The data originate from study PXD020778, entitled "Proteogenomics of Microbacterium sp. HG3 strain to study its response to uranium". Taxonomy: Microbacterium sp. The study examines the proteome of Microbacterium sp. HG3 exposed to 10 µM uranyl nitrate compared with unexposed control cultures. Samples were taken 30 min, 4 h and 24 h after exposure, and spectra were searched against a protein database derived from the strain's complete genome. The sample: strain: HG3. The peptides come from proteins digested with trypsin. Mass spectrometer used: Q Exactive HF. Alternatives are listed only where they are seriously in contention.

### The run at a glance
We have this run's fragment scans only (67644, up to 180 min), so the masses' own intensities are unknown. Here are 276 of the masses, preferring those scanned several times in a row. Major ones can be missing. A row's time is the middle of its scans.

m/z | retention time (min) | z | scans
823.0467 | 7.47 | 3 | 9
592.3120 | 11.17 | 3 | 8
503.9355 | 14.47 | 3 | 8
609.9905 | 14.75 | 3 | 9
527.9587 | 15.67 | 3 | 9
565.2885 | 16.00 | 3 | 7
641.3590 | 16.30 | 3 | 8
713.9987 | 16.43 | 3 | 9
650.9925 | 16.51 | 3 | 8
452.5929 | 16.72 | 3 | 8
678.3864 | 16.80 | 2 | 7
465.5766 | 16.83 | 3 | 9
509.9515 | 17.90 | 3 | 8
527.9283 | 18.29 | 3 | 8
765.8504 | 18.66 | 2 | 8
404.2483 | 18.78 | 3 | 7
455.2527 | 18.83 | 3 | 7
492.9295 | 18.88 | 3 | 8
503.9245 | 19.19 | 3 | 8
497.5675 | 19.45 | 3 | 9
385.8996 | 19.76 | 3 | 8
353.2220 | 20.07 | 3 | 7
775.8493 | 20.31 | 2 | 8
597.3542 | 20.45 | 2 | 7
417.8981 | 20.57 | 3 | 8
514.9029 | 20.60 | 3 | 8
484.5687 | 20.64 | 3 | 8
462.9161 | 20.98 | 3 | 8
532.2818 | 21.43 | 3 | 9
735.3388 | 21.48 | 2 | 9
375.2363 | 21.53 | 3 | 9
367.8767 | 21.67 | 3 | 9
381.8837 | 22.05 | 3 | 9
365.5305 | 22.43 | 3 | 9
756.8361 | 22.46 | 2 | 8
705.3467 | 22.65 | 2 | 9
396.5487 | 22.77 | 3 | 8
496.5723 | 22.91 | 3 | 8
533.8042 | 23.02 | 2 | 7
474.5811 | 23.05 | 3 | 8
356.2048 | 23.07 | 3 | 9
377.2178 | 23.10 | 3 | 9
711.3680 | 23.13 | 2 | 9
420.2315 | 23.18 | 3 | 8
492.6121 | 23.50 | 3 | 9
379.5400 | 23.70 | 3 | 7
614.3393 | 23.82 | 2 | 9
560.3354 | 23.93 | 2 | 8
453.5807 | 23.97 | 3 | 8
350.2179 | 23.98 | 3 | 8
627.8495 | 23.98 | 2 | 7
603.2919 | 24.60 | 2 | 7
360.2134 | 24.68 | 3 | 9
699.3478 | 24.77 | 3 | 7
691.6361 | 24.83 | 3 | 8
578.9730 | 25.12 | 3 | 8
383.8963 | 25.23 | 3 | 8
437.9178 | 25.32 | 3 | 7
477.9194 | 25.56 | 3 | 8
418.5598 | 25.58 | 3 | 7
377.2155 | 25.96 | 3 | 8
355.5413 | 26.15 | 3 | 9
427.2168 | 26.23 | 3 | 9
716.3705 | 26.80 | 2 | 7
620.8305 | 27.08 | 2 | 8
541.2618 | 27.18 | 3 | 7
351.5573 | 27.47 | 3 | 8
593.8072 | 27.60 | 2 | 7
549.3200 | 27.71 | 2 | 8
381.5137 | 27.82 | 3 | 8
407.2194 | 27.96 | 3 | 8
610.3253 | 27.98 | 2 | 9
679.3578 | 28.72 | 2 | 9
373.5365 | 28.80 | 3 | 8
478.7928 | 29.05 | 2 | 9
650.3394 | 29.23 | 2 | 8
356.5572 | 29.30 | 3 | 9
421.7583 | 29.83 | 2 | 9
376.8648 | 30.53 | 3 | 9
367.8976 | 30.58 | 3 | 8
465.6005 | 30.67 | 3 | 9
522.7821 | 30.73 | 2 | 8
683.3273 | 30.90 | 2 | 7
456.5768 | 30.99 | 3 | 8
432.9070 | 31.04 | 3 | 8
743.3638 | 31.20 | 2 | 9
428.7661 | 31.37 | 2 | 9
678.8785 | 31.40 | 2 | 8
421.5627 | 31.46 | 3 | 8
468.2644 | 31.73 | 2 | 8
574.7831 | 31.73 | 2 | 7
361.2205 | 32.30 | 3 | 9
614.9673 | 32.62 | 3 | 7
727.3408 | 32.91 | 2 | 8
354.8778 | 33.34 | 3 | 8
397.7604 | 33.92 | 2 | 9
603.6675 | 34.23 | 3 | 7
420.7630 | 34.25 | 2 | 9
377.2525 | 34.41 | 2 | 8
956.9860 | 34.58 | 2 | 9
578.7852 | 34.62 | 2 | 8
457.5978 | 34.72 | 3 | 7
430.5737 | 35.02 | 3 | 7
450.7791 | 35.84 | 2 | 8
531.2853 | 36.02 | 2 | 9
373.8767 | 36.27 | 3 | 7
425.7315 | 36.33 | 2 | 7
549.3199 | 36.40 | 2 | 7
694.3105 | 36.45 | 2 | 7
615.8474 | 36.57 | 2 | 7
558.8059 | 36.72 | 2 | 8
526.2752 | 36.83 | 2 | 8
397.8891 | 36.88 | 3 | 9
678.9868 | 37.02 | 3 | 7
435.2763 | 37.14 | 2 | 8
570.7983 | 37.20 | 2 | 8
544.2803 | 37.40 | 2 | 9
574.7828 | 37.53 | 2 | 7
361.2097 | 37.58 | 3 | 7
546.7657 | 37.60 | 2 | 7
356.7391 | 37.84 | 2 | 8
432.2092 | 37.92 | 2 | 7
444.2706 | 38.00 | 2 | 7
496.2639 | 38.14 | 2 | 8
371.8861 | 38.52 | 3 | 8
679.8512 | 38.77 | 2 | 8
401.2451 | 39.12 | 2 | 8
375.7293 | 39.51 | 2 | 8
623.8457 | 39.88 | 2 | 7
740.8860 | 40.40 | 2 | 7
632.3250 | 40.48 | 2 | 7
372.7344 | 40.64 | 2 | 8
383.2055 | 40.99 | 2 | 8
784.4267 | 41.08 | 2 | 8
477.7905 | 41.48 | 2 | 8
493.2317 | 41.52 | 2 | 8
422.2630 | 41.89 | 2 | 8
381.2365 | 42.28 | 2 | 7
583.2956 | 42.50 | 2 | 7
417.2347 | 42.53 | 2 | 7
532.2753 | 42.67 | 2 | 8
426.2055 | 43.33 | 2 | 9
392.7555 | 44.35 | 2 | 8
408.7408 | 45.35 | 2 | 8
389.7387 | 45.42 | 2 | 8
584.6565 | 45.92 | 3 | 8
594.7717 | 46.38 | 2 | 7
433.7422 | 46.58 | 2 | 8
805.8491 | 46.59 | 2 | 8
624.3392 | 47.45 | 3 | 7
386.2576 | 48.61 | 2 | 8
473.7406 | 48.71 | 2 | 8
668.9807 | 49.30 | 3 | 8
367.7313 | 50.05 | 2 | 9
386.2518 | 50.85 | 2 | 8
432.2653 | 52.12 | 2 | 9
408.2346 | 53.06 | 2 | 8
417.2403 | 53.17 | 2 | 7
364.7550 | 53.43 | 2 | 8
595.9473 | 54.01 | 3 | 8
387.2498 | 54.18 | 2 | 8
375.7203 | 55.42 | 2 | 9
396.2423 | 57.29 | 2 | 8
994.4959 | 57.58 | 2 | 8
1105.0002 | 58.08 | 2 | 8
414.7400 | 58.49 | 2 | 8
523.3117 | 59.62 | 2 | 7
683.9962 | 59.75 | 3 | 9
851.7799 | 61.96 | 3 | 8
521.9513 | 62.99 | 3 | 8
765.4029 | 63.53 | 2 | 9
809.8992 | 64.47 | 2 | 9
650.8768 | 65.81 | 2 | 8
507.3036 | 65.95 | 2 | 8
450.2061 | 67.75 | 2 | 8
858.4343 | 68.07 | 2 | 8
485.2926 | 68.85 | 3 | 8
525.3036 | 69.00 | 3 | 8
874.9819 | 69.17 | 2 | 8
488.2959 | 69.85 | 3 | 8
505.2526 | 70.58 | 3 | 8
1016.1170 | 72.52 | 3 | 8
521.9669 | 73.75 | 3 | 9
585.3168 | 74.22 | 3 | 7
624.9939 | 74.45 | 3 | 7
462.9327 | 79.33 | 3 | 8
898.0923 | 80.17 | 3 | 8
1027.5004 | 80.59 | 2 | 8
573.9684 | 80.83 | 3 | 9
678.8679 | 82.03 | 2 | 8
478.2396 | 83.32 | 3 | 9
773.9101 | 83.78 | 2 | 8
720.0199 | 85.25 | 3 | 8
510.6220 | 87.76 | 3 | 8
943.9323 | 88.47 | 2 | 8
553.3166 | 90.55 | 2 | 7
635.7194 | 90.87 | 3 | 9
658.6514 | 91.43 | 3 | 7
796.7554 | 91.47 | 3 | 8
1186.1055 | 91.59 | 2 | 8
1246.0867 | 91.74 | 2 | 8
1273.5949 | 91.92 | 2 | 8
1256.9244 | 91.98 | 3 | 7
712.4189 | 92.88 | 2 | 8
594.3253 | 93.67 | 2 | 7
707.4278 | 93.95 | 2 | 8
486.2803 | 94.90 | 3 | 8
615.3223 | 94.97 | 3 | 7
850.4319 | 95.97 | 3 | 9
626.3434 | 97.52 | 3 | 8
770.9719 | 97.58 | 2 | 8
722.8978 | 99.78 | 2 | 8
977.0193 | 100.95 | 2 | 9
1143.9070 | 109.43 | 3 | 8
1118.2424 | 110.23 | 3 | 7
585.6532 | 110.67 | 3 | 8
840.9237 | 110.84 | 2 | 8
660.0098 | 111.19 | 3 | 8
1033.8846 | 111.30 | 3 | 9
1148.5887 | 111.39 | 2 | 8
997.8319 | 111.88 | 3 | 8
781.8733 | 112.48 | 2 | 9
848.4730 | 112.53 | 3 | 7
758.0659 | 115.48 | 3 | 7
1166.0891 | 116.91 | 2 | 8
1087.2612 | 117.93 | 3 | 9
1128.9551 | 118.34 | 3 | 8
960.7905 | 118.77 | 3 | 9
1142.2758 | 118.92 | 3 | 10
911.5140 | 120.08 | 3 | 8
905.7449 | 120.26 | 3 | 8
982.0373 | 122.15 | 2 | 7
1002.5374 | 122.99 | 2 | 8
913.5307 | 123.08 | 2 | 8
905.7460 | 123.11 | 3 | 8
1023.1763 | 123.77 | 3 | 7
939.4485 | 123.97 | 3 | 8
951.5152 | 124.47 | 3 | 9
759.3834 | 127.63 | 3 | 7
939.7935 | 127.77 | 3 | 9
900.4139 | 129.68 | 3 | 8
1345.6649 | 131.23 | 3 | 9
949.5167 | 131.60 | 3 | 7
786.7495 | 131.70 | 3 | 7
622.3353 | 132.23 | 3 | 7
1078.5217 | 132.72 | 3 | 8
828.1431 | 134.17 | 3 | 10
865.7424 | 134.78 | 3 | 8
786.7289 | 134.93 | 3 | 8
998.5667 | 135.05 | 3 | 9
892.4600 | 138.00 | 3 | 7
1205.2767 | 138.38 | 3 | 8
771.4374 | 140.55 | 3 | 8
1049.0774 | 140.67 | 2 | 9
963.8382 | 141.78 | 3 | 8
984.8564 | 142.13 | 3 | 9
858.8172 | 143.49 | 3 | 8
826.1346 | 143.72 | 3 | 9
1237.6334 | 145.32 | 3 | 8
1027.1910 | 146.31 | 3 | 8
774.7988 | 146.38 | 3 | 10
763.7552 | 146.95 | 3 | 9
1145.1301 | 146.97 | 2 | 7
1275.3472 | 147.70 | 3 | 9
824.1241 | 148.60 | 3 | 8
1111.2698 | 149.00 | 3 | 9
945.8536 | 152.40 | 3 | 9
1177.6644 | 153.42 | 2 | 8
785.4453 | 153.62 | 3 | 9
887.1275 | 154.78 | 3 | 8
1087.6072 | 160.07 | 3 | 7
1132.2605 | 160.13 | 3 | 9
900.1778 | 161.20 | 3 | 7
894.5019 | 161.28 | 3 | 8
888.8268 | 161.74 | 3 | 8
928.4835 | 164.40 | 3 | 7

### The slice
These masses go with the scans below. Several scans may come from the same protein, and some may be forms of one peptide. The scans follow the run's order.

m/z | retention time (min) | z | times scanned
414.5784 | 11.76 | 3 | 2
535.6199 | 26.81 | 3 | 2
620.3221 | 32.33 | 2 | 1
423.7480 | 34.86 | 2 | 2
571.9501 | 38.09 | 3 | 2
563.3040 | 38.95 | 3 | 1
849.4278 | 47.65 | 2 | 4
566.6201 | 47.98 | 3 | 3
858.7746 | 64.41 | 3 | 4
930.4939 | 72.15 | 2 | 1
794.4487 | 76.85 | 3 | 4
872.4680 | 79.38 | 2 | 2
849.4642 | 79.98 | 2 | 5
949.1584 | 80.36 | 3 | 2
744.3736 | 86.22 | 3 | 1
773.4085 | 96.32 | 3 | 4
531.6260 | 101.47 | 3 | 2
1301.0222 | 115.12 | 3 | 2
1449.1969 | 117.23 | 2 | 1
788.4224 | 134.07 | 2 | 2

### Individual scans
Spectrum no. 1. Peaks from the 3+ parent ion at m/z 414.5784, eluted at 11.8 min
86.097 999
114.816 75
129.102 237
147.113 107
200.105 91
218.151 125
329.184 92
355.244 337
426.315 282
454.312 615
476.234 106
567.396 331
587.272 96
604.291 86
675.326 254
Fragment matches: {"147.113": "y(1)", "218.151": "y(2)", "476.234": "y(4)", "604.291": "y(5)", "675.326": "y(6)", "355.244": "b(3)", "454.312": "b(4)", "567.396": "b(5)", "129.102": "y(1)-H2O", "329.184": "y(3)-H2O", "426.315": "a(4)", "86.097": "imm L/I"}
Leading candidate: RVVVLAQEEAK (99%)
From: ATP-dependent Clp protease ATP-binding subunit (PWF71_14845, A0AAJ5VA97, Microbacterium maritypicum)

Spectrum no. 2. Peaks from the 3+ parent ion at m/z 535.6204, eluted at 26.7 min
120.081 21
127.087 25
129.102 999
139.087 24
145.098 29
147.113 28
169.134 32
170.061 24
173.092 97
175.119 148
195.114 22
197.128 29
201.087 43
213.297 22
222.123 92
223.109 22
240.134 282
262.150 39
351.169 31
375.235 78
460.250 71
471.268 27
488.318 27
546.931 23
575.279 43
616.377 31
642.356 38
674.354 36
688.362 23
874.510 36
Fragment matches: {"175.119": "y(1)", "262.150": "y(2)", "375.235": "y(3)", "488.318": "y(4)", "616.377": "y(5)", "674.354": "y(11)^2+", "642.356": "y(11)-CH4SO^2+", "240.134": "b(2)-H2O"}
Leading candidate: EKEAERVM(+15.99)QILSR (99%)
From: ATP-dependent Clp protease ATP-binding subunit (PWF71_14845, A0AAJ5VA97, Microbacterium maritypicum)

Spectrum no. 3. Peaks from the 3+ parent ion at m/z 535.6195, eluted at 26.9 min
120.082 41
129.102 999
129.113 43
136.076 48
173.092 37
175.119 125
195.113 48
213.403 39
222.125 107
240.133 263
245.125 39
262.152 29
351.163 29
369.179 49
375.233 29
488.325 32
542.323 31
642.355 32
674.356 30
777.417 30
Same precursor as scan 2 and at about the same time. Recurring here: scan 2's y(1), y(2), y(3), y(4) and y(11)^2+.
Fragment matches: {"175.119": "y(1)", "262.152": "y(2)", "375.233": "y(3)", "488.325": "y(4)", "674.356": "y(11)^2+", "245.125": "y(2)-NH3", "642.355": "y(11)-CH4SO^2+", "240.133": "b(2)-H2O", "369.179": "b(3)-H2O", "129.113": "imm R"}
Leading candidate: EKEAERVM(+15.99)QILSR (90%)
From: ATP-dependent Clp protease ATP-binding subunit (PWF71_14845, A0AAJ5VA97, Microbacterium maritypicum)

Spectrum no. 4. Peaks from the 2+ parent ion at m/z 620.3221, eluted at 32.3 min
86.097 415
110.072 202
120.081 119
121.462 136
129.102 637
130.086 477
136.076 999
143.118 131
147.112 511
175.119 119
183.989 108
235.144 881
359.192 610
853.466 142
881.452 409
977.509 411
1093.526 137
Fragment matches: {"147.112": "y(1)", "359.192": "y(3)", "977.509": "y(8)", "881.452": "b(7)", "1093.526": "b(9)", "129.102": "y(1)-H2O", "130.086": "y(1)-NH3", "235.144": "a(2)", "86.097": "imm L/I", "120.081": "imm F", "136.076": "imm Y"}
Leading candidate: YVSDRFLPDK (90%)
From: ATP-dependent Clp protease ATP-binding subunit (PWF71_14845, A0AAJ5VA97, Microbacterium maritypicum)

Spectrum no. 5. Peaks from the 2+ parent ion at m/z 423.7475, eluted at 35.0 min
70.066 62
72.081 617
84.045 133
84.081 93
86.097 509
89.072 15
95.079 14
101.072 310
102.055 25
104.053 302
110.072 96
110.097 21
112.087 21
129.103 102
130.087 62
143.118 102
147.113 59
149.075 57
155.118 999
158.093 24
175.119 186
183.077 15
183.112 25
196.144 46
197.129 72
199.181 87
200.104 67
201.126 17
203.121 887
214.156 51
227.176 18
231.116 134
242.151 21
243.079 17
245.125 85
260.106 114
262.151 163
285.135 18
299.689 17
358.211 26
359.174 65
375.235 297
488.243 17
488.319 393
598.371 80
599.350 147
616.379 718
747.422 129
Against scan 3, the neutral mass is about 758.36 Da lighter. Shared peaks include scan 3's y(1), y(2), y(3) and y(4).
Fragment matches: {"175.119": "y(1)", "262.151": "y(2)", "375.235": "y(3)", "488.319": "y(4)", "616.379": "y(5)", "747.422": "y(6)", "231.116": "b(2)", "359.174": "b(3)", "158.093": "y(1)-NH3", "245.125": "y(2)-NH3", "358.211": "y(3)-NH3", "598.371": "y(5)-H2O", "599.350": "y(5)-NH3", "299.689": "y(5)-H2O^2+", "203.121": "a(2)", "183.112": "internal LS-H2O", "199.181": "internal IL-CO", "201.126": "internal LS", "214.156": "internal QI-CO", "227.176": "internal IL", "242.151": "internal QI", "260.106": "internal MQ", "72.081": "imm V", "84.045": "imm Q-NH3", "86.097": "imm L/I", "101.072": "imm Q", "104.053": "imm M", "112.087": "imm R-NH3"}
Leading candidate: VMQILSR (99%)
From: ATP-dependent Clp protease ATP-binding subunit (PWF71_14845, A0AAJ5VA97, Microbacterium maritypicum)

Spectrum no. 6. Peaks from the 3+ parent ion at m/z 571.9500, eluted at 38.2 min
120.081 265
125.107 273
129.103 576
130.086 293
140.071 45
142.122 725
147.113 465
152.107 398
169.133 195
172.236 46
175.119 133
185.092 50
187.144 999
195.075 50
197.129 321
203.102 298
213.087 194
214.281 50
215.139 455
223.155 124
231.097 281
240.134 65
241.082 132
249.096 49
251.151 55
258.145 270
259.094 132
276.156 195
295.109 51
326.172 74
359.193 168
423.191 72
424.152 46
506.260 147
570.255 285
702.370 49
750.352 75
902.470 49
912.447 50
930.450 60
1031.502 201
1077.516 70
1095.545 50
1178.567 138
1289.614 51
Fragment matches: {"147.113": "y(1)", "276.156": "y(2)", "423.191": "y(3)", "570.255": "y(4)", "750.352": "y(12)^2+", "215.139": "b(2)", "129.103": "y(1)-H2O", "130.086": "y(1)-NH3", "258.145": "y(2)-H2O", "359.193": "y(3)-CH4SO", "506.260": "y(4)-CH4SO", "1095.545": "y(9)-NH3", "197.129": "b(2)-H2O", "326.172": "b(3)-H2O", "187.144": "a(2)", "203.102": "internal TE-CO", "213.087": "internal TE-H2O", "231.097": "internal TE", "241.082": "internal EE-H2O", "259.094": "internal EE", "295.109": "internal FM(+15.99)", "424.152": "internal FM(+15.99)E", "120.081": "imm F"}
Leading candidate: LTEEESSRLVFM(+15.99)EK (90%)
From: ATP-dependent Clp protease ATP-binding subunit (PWF71_14845, A0AAJ5VA97, Microbacterium maritypicum)

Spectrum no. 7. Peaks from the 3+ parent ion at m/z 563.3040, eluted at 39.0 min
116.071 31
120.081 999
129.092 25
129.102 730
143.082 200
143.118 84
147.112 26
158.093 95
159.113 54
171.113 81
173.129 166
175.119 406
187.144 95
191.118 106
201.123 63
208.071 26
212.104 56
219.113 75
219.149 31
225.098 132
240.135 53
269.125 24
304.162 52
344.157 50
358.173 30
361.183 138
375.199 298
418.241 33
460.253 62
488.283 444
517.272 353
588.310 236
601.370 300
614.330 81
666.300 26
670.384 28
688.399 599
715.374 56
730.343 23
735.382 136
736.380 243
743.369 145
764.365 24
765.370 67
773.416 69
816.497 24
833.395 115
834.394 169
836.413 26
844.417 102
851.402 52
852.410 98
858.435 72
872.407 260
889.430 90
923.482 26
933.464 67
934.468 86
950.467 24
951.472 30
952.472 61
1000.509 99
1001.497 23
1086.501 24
Fragment matches: {"175.119": "y(1)", "304.162": "y(2)", "375.199": "y(3)", "488.283": "y(4)", "601.370": "y(5)", "688.399": "y(6)", "816.497": "y(7)", "773.416": "y(13)^2+", "143.082": "b(2)", "614.330": "b(6)", "743.369": "b(7)", "872.407": "b(8)", "1000.509": "b(9)", "158.093": "y(1)-NH3", "358.173": "y(3)-NH3", "670.384": "y(6)-H2O", "212.104": "b(3)-H2O", "715.374": "a(7)", "844.417": "a(8)"}
Leading candidate: AASLRDEEKSLLAER (99%)
From: ATP-dependent Clp protease ATP-binding subunit (PWF71_14845, A0AAJ5VA97, Microbacterium maritypicum)

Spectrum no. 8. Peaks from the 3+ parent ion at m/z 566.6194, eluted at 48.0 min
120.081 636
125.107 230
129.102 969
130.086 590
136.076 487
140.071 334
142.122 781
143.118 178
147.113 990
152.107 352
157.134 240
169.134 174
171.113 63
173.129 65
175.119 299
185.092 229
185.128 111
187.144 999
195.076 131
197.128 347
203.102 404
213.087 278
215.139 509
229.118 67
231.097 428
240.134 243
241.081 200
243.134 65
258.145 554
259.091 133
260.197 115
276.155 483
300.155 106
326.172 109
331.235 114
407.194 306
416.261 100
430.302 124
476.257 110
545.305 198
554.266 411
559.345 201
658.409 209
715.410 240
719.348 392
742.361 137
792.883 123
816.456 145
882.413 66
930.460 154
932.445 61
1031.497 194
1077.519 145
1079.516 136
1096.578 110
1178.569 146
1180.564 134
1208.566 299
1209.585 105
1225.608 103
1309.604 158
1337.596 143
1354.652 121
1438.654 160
Relative to scan 6, this peptide measures about 15.99 Da lighter. Recurring here: that scan's b(2), y(1) and y(2). Moved by the same mass, divided by the ion's charge: that scan's y(3) to 407.194, y(4) to 554.266, y(12)^2+ to 742.361.
Fragment matches: {"147.113": "y(1)", "276.155": "y(2)", "407.194": "y(3)", "554.266": "y(4)", "1096.578": "y(9)", "1225.608": "y(10)", "1354.652": "y(11)", "742.361": "y(12)^2+", "792.883": "y(13)^2+", "215.139": "b(2)", "932.445": "b(8)", "129.102": "y(1)-H2O", "130.086": "y(1)-NH3", "258.145": "y(2)-H2O", "197.128": "b(2)-H2O", "326.172": "b(3)-H2O", "187.144": "a(2)", "120.081": "imm F"}
Leading candidate: LTEEESSRLVFMEK (99%)
From: ATP-dependent Clp protease ATP-binding subunit (PWF71_14845, A0AAJ5VA97, Microbacterium maritypicum)

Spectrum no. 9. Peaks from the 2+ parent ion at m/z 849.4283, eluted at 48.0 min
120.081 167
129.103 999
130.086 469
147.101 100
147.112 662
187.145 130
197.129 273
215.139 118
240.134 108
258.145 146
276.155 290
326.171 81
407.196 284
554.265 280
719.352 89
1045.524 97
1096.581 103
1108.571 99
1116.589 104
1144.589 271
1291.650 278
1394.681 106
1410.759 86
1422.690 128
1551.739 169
Same neutral mass as scan 8, at another charge and at about the same time. The peaks in common include that scan's b(2), y(1), y(2), y(3), y(4) and y(9).
Fragment matches: {"147.112": "y(1)", "276.155": "y(2)", "407.196": "y(3)", "554.265": "y(4)", "1096.581": "y(9)", "215.139": "b(2)", "1045.524": "b(9)", "1144.589": "b(10)", "1291.650": "b(11)", "1422.690": "b(12)", "1551.739": "b(13)", "129.103": "y(1)-H2O", "130.086": "y(1)-NH3", "258.145": "y(2)-H2O", "197.129": "b(2)-H2O", "326.171": "b(3)-H2O", "187.145": "a(2)", "1116.589": "a(10)", "120.081": "imm F"}
Leading candidate: LTEEESSRLVFMEK (99%)
From: ATP-dependent Clp protease ATP-binding subunit (PWF71_14845, A0AAJ5VA97, Microbacterium maritypicum)

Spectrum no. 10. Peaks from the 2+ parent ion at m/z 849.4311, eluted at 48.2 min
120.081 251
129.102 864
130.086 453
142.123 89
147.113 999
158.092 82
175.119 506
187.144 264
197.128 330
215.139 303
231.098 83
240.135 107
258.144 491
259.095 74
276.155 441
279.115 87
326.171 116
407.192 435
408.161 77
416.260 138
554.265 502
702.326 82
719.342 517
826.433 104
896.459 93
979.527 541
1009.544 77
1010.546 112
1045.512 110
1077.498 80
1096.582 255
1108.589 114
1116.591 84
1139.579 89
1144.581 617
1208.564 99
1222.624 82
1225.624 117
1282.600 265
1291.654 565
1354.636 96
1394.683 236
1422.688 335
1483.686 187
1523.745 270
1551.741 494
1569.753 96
The same precursor as scan 9 and at about the same time. Shared peaks include that scan's b(11), b(12), b(13), y(1), y(2), y(3), y(4) and y(9).
Fragment matches: {"147.113": "y(1)", "276.155": "y(2)", "407.192": "y(3)", "554.265": "y(4)", "1009.544": "y(8)", "1096.582": "y(9)", "1225.624": "y(10)", "1483.686": "y(12)", "215.139": "b(2)", "1045.512": "b(9)", "1144.581": "b(10)", "1291.654": "b(11)", "1422.688": "b(12)", "1551.741": "b(13)", "129.102": "y(1)-H2O", "130.086": "y(1)-NH3", "258.144": "y(2)-H2O", "197.128": "b(2)-H2O", "326.171": "b(3)-H2O", "187.144": "a(2)", "1116.591": "a(10)", "1523.745": "a(13)", "231.098": "internal TE", "279.115": "internal FM", "408.161": "internal FME", "120.081": "imm F"}
Leading candidate: LTEEESSRLVFMEK (90%)
From: ATP-dependent Clp protease ATP-binding subunit (PWF71_14845, A0AAJ5VA97, Microbacterium maritypicum)

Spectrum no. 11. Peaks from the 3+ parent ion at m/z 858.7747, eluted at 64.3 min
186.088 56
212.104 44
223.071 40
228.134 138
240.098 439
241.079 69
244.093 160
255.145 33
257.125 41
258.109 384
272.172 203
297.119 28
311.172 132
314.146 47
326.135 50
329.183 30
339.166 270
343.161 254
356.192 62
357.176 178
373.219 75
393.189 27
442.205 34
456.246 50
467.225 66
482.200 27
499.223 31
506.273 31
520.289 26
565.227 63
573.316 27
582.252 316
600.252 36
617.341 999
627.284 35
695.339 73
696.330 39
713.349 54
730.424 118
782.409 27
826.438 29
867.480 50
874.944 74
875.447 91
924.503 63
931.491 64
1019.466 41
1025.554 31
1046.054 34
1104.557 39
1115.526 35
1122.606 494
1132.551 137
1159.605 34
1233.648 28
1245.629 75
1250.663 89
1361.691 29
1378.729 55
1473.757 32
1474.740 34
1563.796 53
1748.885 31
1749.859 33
Fragment matches: {"272.172": "y(2)", "373.219": "y(3)", "520.289": "y(4)", "617.341": "y(5)", "730.424": "y(6)", "867.480": "y(7)", "924.503": "y(8)", "1025.554": "y(9)", "1122.606": "y(10)", "1250.663": "y(11)", "1378.729": "y(12)", "1563.796": "y(14)", "782.409": "y(14)^2+", "1748.885": "y(16)", "874.944": "y(16)^2+", "931.491": "y(17)^2+", "258.109": "b(2)", "357.176": "b(3)", "713.349": "b(6)", "826.438": "b(7)", "255.145": "y(2)-NH3", "356.192": "y(3)-NH3", "1233.648": "y(11)-NH3", "1361.691": "y(12)-NH3", "240.098": "b(2)-H2O", "241.079": "b(2)-NH3", "339.166": "b(3)-H2O", "467.225": "b(4)-H2O", "582.252": "b(5)-H2O", "695.339": "b(6)-H2O", "329.183": "a(3)", "186.088": "internal GQ", "228.134": "internal QV", "244.093": "internal QD", "257.125": "internal QQ", "314.146": "internal QGQ", "343.161": "internal VQD", "393.189": "internal PTGH", "442.205": "internal QGQQ", "456.246": "internal VQDI", "506.273": "internal PTGHI", "875.447": "y(16)^2+ 13C"}
Leading candidate: EQVQDIIGQGQQQPTGHIPFTPR (99%)
From: ATP-dependent Clp protease ATP-binding subunit (PWF71_14845, A0AAJ5VA97, Microbacterium maritypicum)

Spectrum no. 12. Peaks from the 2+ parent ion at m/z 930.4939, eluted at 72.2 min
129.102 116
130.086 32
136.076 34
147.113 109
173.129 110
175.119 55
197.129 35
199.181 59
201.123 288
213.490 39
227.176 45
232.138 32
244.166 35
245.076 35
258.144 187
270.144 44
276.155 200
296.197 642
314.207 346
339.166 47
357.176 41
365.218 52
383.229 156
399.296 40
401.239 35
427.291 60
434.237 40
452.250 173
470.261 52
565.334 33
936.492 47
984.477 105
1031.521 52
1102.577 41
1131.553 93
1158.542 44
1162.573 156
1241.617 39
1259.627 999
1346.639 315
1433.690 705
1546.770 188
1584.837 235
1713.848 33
Fragment matches: {"147.113": "y(1)", "276.155": "y(2)", "1162.573": "y(9)", "1259.627": "y(10)", "1433.690": "y(12)", "1546.770": "y(13)", "201.123": "b(2)", "314.207": "b(3)", "427.291": "b(4)", "1584.837": "b(14)", "129.102": "y(1)-H2O", "130.086": "y(1)-NH3", "258.144": "y(2)-H2O", "1241.617": "y(10)-H2O", "296.197": "b(3)-H2O", "173.129": "a(2)", "399.296": "a(4)", "199.181": "internal IL-CO", "227.176": "internal IL", "245.076": "internal DE", "401.239": "internal SILS"}
Leading candidate: LSILSSPPELREFDEK (99%)
From: ATP-dependent Clp protease ATP-binding subunit (PWF71_14845, A0AAJ5VA97, Microbacterium maritypicum)

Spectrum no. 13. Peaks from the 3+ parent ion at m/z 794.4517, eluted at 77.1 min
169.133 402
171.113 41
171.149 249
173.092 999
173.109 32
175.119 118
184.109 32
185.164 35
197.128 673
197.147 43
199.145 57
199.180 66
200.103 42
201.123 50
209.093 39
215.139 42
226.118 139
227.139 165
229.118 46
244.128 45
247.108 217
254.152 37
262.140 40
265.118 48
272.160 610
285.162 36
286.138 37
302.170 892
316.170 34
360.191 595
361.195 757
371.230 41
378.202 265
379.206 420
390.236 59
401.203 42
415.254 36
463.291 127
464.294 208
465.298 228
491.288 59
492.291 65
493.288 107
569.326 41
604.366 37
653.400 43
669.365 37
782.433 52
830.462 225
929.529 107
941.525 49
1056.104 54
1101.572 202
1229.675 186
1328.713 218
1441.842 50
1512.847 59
Fragment matches: {"262.140": "y(2)", "390.236": "y(3)", "604.366": "y(5)", "830.462": "y(7)", "929.529": "y(8)", "1101.572": "y(10)", "1229.675": "y(11)", "173.092": "b(2)", "272.160": "b(3)", "371.230": "b(4)", "244.128": "y(2)-H2O", "254.152": "b(3)-H2O", "286.138": "internal VEG", "569.326": "internal PETLK"}
Leading candidate: TAVVEGLAQAIVKGDVPETLKDK (99%)
From: ATP-dependent Clp protease ATP-binding subunit (PWF71_14845, A0AAJ5VA97, Microbacterium maritypicum)

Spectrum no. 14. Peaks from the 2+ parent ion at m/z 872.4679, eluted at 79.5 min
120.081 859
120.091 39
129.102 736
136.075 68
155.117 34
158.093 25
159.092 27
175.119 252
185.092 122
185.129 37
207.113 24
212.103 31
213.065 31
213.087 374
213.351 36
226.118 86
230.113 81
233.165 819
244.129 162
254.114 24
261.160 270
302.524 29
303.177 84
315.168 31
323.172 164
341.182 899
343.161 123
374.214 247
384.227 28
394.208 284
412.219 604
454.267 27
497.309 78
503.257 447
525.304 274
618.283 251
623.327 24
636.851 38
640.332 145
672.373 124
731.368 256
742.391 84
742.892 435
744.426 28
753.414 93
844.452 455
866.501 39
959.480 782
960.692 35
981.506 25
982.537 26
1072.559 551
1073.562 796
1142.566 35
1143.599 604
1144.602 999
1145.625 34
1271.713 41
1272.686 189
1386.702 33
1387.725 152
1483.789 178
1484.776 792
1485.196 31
Fragment matches: {"175.119": "y(1)", "303.177": "y(3)", "374.214": "y(4)", "503.257": "y(5)", "618.283": "y(6)", "731.368": "y(7)", "844.452": "y(8)", "959.480": "y(9)", "1072.559": "y(10)", "1143.599": "y(11)", "742.391": "y(14)^2+", "261.160": "b(2)", "672.373": "b(6)", "158.093": "y(1)-NH3", "233.165": "a(2)", "185.092": "internal PD-CO", "185.129": "internal AI", "213.087": "internal PD", "244.129": "internal DK", "315.168": "internal DKA", "341.182": "internal PDK", "412.219": "internal PDKA", "454.267": "internal LPDK", "525.304": "internal PDKAI", "640.332": "internal PDKAID", "120.081": "imm F"}
Leading candidate: FLPDKAIDLIDEAGAR (99%)
From: ATP-dependent Clp protease ATP-binding subunit (PWF71_14845, A0AAJ5VA97, Microbacterium maritypicum)

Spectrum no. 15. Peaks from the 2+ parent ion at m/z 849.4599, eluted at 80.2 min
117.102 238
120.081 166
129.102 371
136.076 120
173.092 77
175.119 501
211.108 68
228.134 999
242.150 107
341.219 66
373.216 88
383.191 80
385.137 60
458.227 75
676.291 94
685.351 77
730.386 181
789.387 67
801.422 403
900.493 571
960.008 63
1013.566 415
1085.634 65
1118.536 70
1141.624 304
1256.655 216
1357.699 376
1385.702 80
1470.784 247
Fragment matches: {"175.119": "y(1)", "730.386": "y(7)", "801.422": "y(8)", "900.493": "y(9)", "1013.566": "y(10)", "1141.624": "y(12)", "1256.655": "y(13)", "1357.699": "y(14)", "1470.784": "y(15)", "228.134": "b(2)", "341.219": "b(3)", "685.351": "b(7)", "211.108": "b(2)-NH3", "242.150": "internal QI", "458.227": "internal QITD"}
Leading candidate: VQITDGAIVAAANLADR (99%)
From: ATP-dependent Clp protease ATP-binding subunit (PWF71_14845, A0AAJ5VA97, Microbacterium maritypicum)

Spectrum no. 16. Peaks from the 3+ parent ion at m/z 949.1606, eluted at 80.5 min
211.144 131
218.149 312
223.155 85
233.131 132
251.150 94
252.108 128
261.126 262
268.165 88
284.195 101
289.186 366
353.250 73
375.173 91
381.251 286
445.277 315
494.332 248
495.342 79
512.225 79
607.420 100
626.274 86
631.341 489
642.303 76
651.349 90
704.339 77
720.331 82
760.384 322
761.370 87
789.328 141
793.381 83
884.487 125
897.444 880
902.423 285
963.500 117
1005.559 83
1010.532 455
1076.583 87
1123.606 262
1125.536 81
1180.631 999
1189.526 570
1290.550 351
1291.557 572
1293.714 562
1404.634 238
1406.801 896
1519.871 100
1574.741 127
Fragment matches: {"218.149": "y(2)", "289.186": "y(3)", "445.277": "y(5)", "631.341": "y(7)", "760.384": "y(8)", "897.444": "y(9)", "1010.532": "y(10)", "1123.606": "y(11)", "1180.631": "y(12)", "1293.714": "y(13)", "1406.801": "y(14)", "1519.871": "y(15)", "261.126": "b(2)", "375.173": "b(3)", "512.225": "b(4)", "626.274": "b(5)", "789.328": "b(6)", "902.423": "b(7)", "1189.526": "b(10)", "720.331": "b(12)^2+", "884.487": "y(17)-H2O^2+", "1125.536": "b(10)-CH4SO", "233.131": "a(2)", "223.155": "internal HI-CO", "251.150": "internal HI", "252.108": "internal NH", "284.195": "internal LLG"}
Leading candidate: M(+15.99)LNHNYIGTEHILLGLIHEGEGVAAK (99%)
From: ATP-dependent Clp protease ATP-binding subunit (PWF71_14845, A0AAJ5VA97, Microbacterium maritypicum)

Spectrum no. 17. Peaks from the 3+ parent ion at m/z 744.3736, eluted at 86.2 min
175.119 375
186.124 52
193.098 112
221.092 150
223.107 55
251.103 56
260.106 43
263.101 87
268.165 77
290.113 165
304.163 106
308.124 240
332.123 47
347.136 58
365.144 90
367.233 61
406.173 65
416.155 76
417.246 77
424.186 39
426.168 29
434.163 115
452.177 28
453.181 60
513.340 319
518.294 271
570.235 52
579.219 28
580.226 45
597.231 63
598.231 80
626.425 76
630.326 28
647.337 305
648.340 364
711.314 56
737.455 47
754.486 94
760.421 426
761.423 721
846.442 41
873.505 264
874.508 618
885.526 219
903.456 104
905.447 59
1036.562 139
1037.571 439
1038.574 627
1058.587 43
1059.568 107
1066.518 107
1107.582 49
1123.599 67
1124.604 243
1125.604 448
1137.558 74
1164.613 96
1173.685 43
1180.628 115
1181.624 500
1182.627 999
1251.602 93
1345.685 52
Fragment matches: none
Leading candidate: none found
Some peaks fit a peptide that may have been co-isolated: SGYGSYLLETLER (2+, m/z 744.37): y(1) 175.119, y(2) 304.163, b(3) 308.124, b(4) 365.144, y(3) 417.246, b(5) 452.177, y(4) 518.294, y(5) 647.337, y(6) 760.421, y(7) 873.505, y(8) 1036.562, y(9) 1123.599, y(10) 1180.628

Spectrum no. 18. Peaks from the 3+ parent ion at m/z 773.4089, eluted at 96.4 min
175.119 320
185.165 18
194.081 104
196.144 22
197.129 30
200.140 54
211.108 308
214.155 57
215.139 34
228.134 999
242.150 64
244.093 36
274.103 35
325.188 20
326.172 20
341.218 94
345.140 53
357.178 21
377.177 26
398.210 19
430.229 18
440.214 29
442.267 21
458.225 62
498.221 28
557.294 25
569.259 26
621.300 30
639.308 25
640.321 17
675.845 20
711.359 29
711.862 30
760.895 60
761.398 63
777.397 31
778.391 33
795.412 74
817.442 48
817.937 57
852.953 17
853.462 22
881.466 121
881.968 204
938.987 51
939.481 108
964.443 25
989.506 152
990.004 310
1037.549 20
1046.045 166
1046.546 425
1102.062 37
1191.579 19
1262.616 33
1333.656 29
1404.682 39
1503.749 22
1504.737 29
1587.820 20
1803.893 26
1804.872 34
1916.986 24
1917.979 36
Relative to scan 15, this peptide measures about 620.30 Da heavier. Recurring here: scan 15's b(2), b(3) and y(1).
Fragment matches: {"175.119": "y(1)", "377.177": "y(3)", "639.308": "y(5)", "795.412": "y(6)", "398.210": "y(6)^2+", "640.321": "y(11)^2+", "675.845": "y(12)^2+", "711.359": "y(13)^2+", "760.895": "y(14)^2+", "817.442": "y(15)^2+", "852.953": "y(16)^2+", "881.466": "y(17)^2+", "938.987": "y(18)^2+", "989.506": "y(19)^2+", "1046.045": "y(20)^2+", "228.134": "b(2)", "341.218": "b(3)", "442.267": "b(4)", "557.294": "b(5)", "621.300": "y(5)-H2O", "777.397": "y(6)-H2O", "778.391": "y(6)-NH3", "964.443": "y(8)-NH3", "1191.579": "y(10)-NH3", "1262.616": "y(11)-NH3", "1333.656": "y(12)-NH3", "1404.682": "y(13)-NH3", "1503.749": "y(14)-NH3", "211.108": "b(2)-NH3", "200.140": "a(2)", "197.129": "internal IT-H2O", "214.155": "internal QI-CO", "215.139": "internal IT", "242.150": "internal QI", "244.093": "internal DGA", "274.103": "internal TDG", "345.140": "internal TDGA", "357.178": "internal DGAI", "458.225": "internal QITD", "711.862": "y(13)^2+ 13C", "761.398": "y(14)^2+ 13C", "817.937": "y(15)^2+ 13C", "881.968": "y(17)^2+ 13C", "939.481": "y(18)^2+ 13C", "990.004": "y(19)^2+ 13C"}
Leading candidate: VQITDGAIVAAANLADRYVSDR (99%)
From: ATP-dependent Clp protease ATP-binding subunit (PWF71_14845, A0AAJ5VA97, Microbacterium maritypicum)

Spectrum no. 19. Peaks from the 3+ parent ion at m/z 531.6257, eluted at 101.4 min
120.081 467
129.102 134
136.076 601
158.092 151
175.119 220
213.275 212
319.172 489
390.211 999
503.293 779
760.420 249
Fragment matches: {"175.119": "y(1)", "319.172": "y(3)", "390.211": "y(4)", "503.293": "y(5)", "158.092": "y(1)-NH3", "136.076": "imm Y"}
Leading candidate: QLYSLDLGSLIAGSR (90%)
From: ATP-dependent Clp protease ATP-binding subunit (PWF71_14845, A0AAJ5VA97, Microbacterium maritypicum)

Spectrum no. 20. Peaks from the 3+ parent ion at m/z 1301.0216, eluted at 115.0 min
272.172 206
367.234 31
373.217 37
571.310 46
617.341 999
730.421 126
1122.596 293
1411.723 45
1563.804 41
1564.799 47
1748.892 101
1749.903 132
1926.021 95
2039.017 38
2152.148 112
Fragment matches: {"272.172": "y(2)", "373.217": "y(3)", "617.341": "y(5)", "730.421": "y(6)", "1122.596": "y(10)", "1563.804": "y(14)", "1748.892": "y(16)", "1564.799": "y(28)^2+", "1749.903": "y(32)^2+", "571.310": "b(6)"}
Leading candidate: ALESLGISLDAVREQVQDIIGQGQQQPTGHIPFTPR at M+2 (90%)
From: ATP-dependent Clp protease ATP-binding subunit (PWF71_14845, A0AAJ5VA97, Microbacterium maritypicum)

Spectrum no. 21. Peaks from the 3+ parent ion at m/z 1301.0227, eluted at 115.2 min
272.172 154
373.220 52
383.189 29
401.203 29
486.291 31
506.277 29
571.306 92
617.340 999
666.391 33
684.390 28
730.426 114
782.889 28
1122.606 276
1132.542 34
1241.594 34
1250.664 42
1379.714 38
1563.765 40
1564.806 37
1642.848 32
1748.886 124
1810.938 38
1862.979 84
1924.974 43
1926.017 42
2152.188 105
Fragment matches: {"272.172": "y(2)", "373.220": "y(3)", "617.340": "y(5)", "730.426": "y(6)", "1122.606": "y(10)", "1250.664": "y(11)", "1748.886": "y(16)", "1564.806": "y(28)^2+", "401.203": "b(4)", "571.306": "b(6)", "684.390": "b(7)", "1862.979": "b(35)^2+", "383.189": "b(4)-H2O"}
Leading candidate: ALESLGISLDAVREQVQDIIGQGQQQPTGHIPFTPR at M+2 (85%)
From: ATP-dependent Clp protease ATP-binding subunit (PWF71_14845, A0AAJ5VA97, Microbacterium maritypicum)

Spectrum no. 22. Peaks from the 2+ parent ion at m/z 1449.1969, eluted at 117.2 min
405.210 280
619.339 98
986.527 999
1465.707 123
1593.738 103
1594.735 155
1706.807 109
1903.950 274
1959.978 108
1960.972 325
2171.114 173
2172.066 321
Fragment matches: {"405.210": "y(3)", "619.339": "y(5)", "986.527": "y(9)", "1593.738": "y(14)", "1706.807": "y(15)", "1959.978": "y(18)", "1594.735": "y(14) 13C"}
Leading candidate: GFDTFC(+57.02)PLGPVIETDFDPAQATIETR (60%)

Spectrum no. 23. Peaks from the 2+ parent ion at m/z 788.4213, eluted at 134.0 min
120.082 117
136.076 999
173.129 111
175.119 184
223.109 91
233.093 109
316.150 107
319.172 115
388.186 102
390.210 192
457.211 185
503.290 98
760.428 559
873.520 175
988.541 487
Relative to scan 19, the neutral mass is about 17.03 Da lighter. The peaks in common include scan 19's y(1), y(3), y(4) and y(5).
Fragment matches: {"175.119": "y(1)", "319.172": "y(3)", "390.210": "y(4)", "503.290": "y(5)", "760.428": "y(8)", "873.520": "y(9)", "988.541": "y(10)", "388.186": "b(3)", "457.211": "b(4)-H2O", "316.150": "internal SLD", "136.076": "imm Y"}
Leading candidate: (-17.03)-QLYSLDLGSLIAGSR (99%)
From: ATP-dependent Clp protease ATP-binding subunit (PWF71_14845, A0AAJ5VA97, Microbacterium maritypicum)

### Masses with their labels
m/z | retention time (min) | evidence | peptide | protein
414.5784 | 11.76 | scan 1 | RVVVLAQEEAK | ATP-dependent Clp protease ATP-binding subunit (A0AAJ5VA97)
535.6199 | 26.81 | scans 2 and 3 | EKEAERVM(+15.99)QILSR | ATP-dependent Clp protease ATP-binding subunit (A0AAJ5VA97)
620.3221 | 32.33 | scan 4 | YVSDRFLPDK | ATP-dependent Clp protease ATP-binding subunit (A0AAJ5VA97)
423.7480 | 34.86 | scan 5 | VMQILSR | ATP-dependent Clp protease ATP-binding subunit (A0AAJ5VA97)
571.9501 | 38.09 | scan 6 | LTEEESSRLVFM(+15.99)EK | ATP-dependent Clp protease ATP-binding subunit (A0AAJ5VA97)
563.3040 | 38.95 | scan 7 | AASLRDEEKSLLAER | ATP-dependent Clp protease ATP-binding subunit (A0AAJ5VA97)
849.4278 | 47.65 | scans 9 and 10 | LTEEESSRLVFMEK | ATP-dependent Clp protease ATP-binding subunit (A0AAJ5VA97)
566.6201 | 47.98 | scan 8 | LTEEESSRLVFMEK | ATP-dependent Clp protease ATP-binding subunit (A0AAJ5VA97)
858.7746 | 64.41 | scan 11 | EQVQDIIGQGQQQPTGHIPFTPR | ATP-dependent Clp protease ATP-binding subunit (A0AAJ5VA97)
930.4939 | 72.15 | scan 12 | LSILSSPPELREFDEK | ATP-dependent Clp protease ATP-binding subunit (A0AAJ5VA97)
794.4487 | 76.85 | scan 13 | TAVVEGLAQAIVKGDVPETLKDK | ATP-dependent Clp protease ATP-binding subunit (A0AAJ5VA97)
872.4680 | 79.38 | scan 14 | FLPDKAIDLIDEAGAR | ATP-dependent Clp protease ATP-binding subunit (A0AAJ5VA97)
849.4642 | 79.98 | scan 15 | VQITDGAIVAAANLADR | ATP-dependent Clp protease ATP-binding subunit (A0AAJ5VA97)
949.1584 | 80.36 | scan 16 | M(+15.99)LNHNYIGTEHILLGLIHEGEGVAAK | ATP-dependent Clp protease ATP-binding subunit (A0AAJ5VA97)
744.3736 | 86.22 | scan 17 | unknown | -
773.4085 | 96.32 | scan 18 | VQITDGAIVAAANLADRYVSDR | ATP-dependent Clp protease ATP-binding subunit (A0AAJ5VA97)
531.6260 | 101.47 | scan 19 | QLYSLDLGSLIAGSR | ATP-dependent Clp protease ATP-binding subunit (A0AAJ5VA97)
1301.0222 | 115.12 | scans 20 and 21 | ALESLGISLDAVREQVQDIIGQGQQQPTGHIPFTPR at M+2 | ATP-dependent Clp protease ATP-binding subunit (A0AAJ5VA97)
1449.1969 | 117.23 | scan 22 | GFDTFC(+57.02)PLGPVIETDFDPAQATIETR (uncertain) | -
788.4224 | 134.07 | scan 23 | (-17.03)-QLYSLDLGSLIAGSR | ATP-dependent Clp protease ATP-binding subunit (A0AAJ5VA97)

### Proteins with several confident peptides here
- Scans 1, 2, 3, 4, 5, 6, 7, 8, 9, 10, 11, 12, 13, 14, 15, 16, 18, 19, 20, 21 and 23: 15 peptides of ATP-dependent Clp protease ATP-binding subunit (PWF71_14845, A0AAJ5VA97, Microbacterium maritypicum). These scans cover residues 11-83, 194-206, 223-260, 372-409, 412-427, 447-461 and 499-512 of its 844 residues.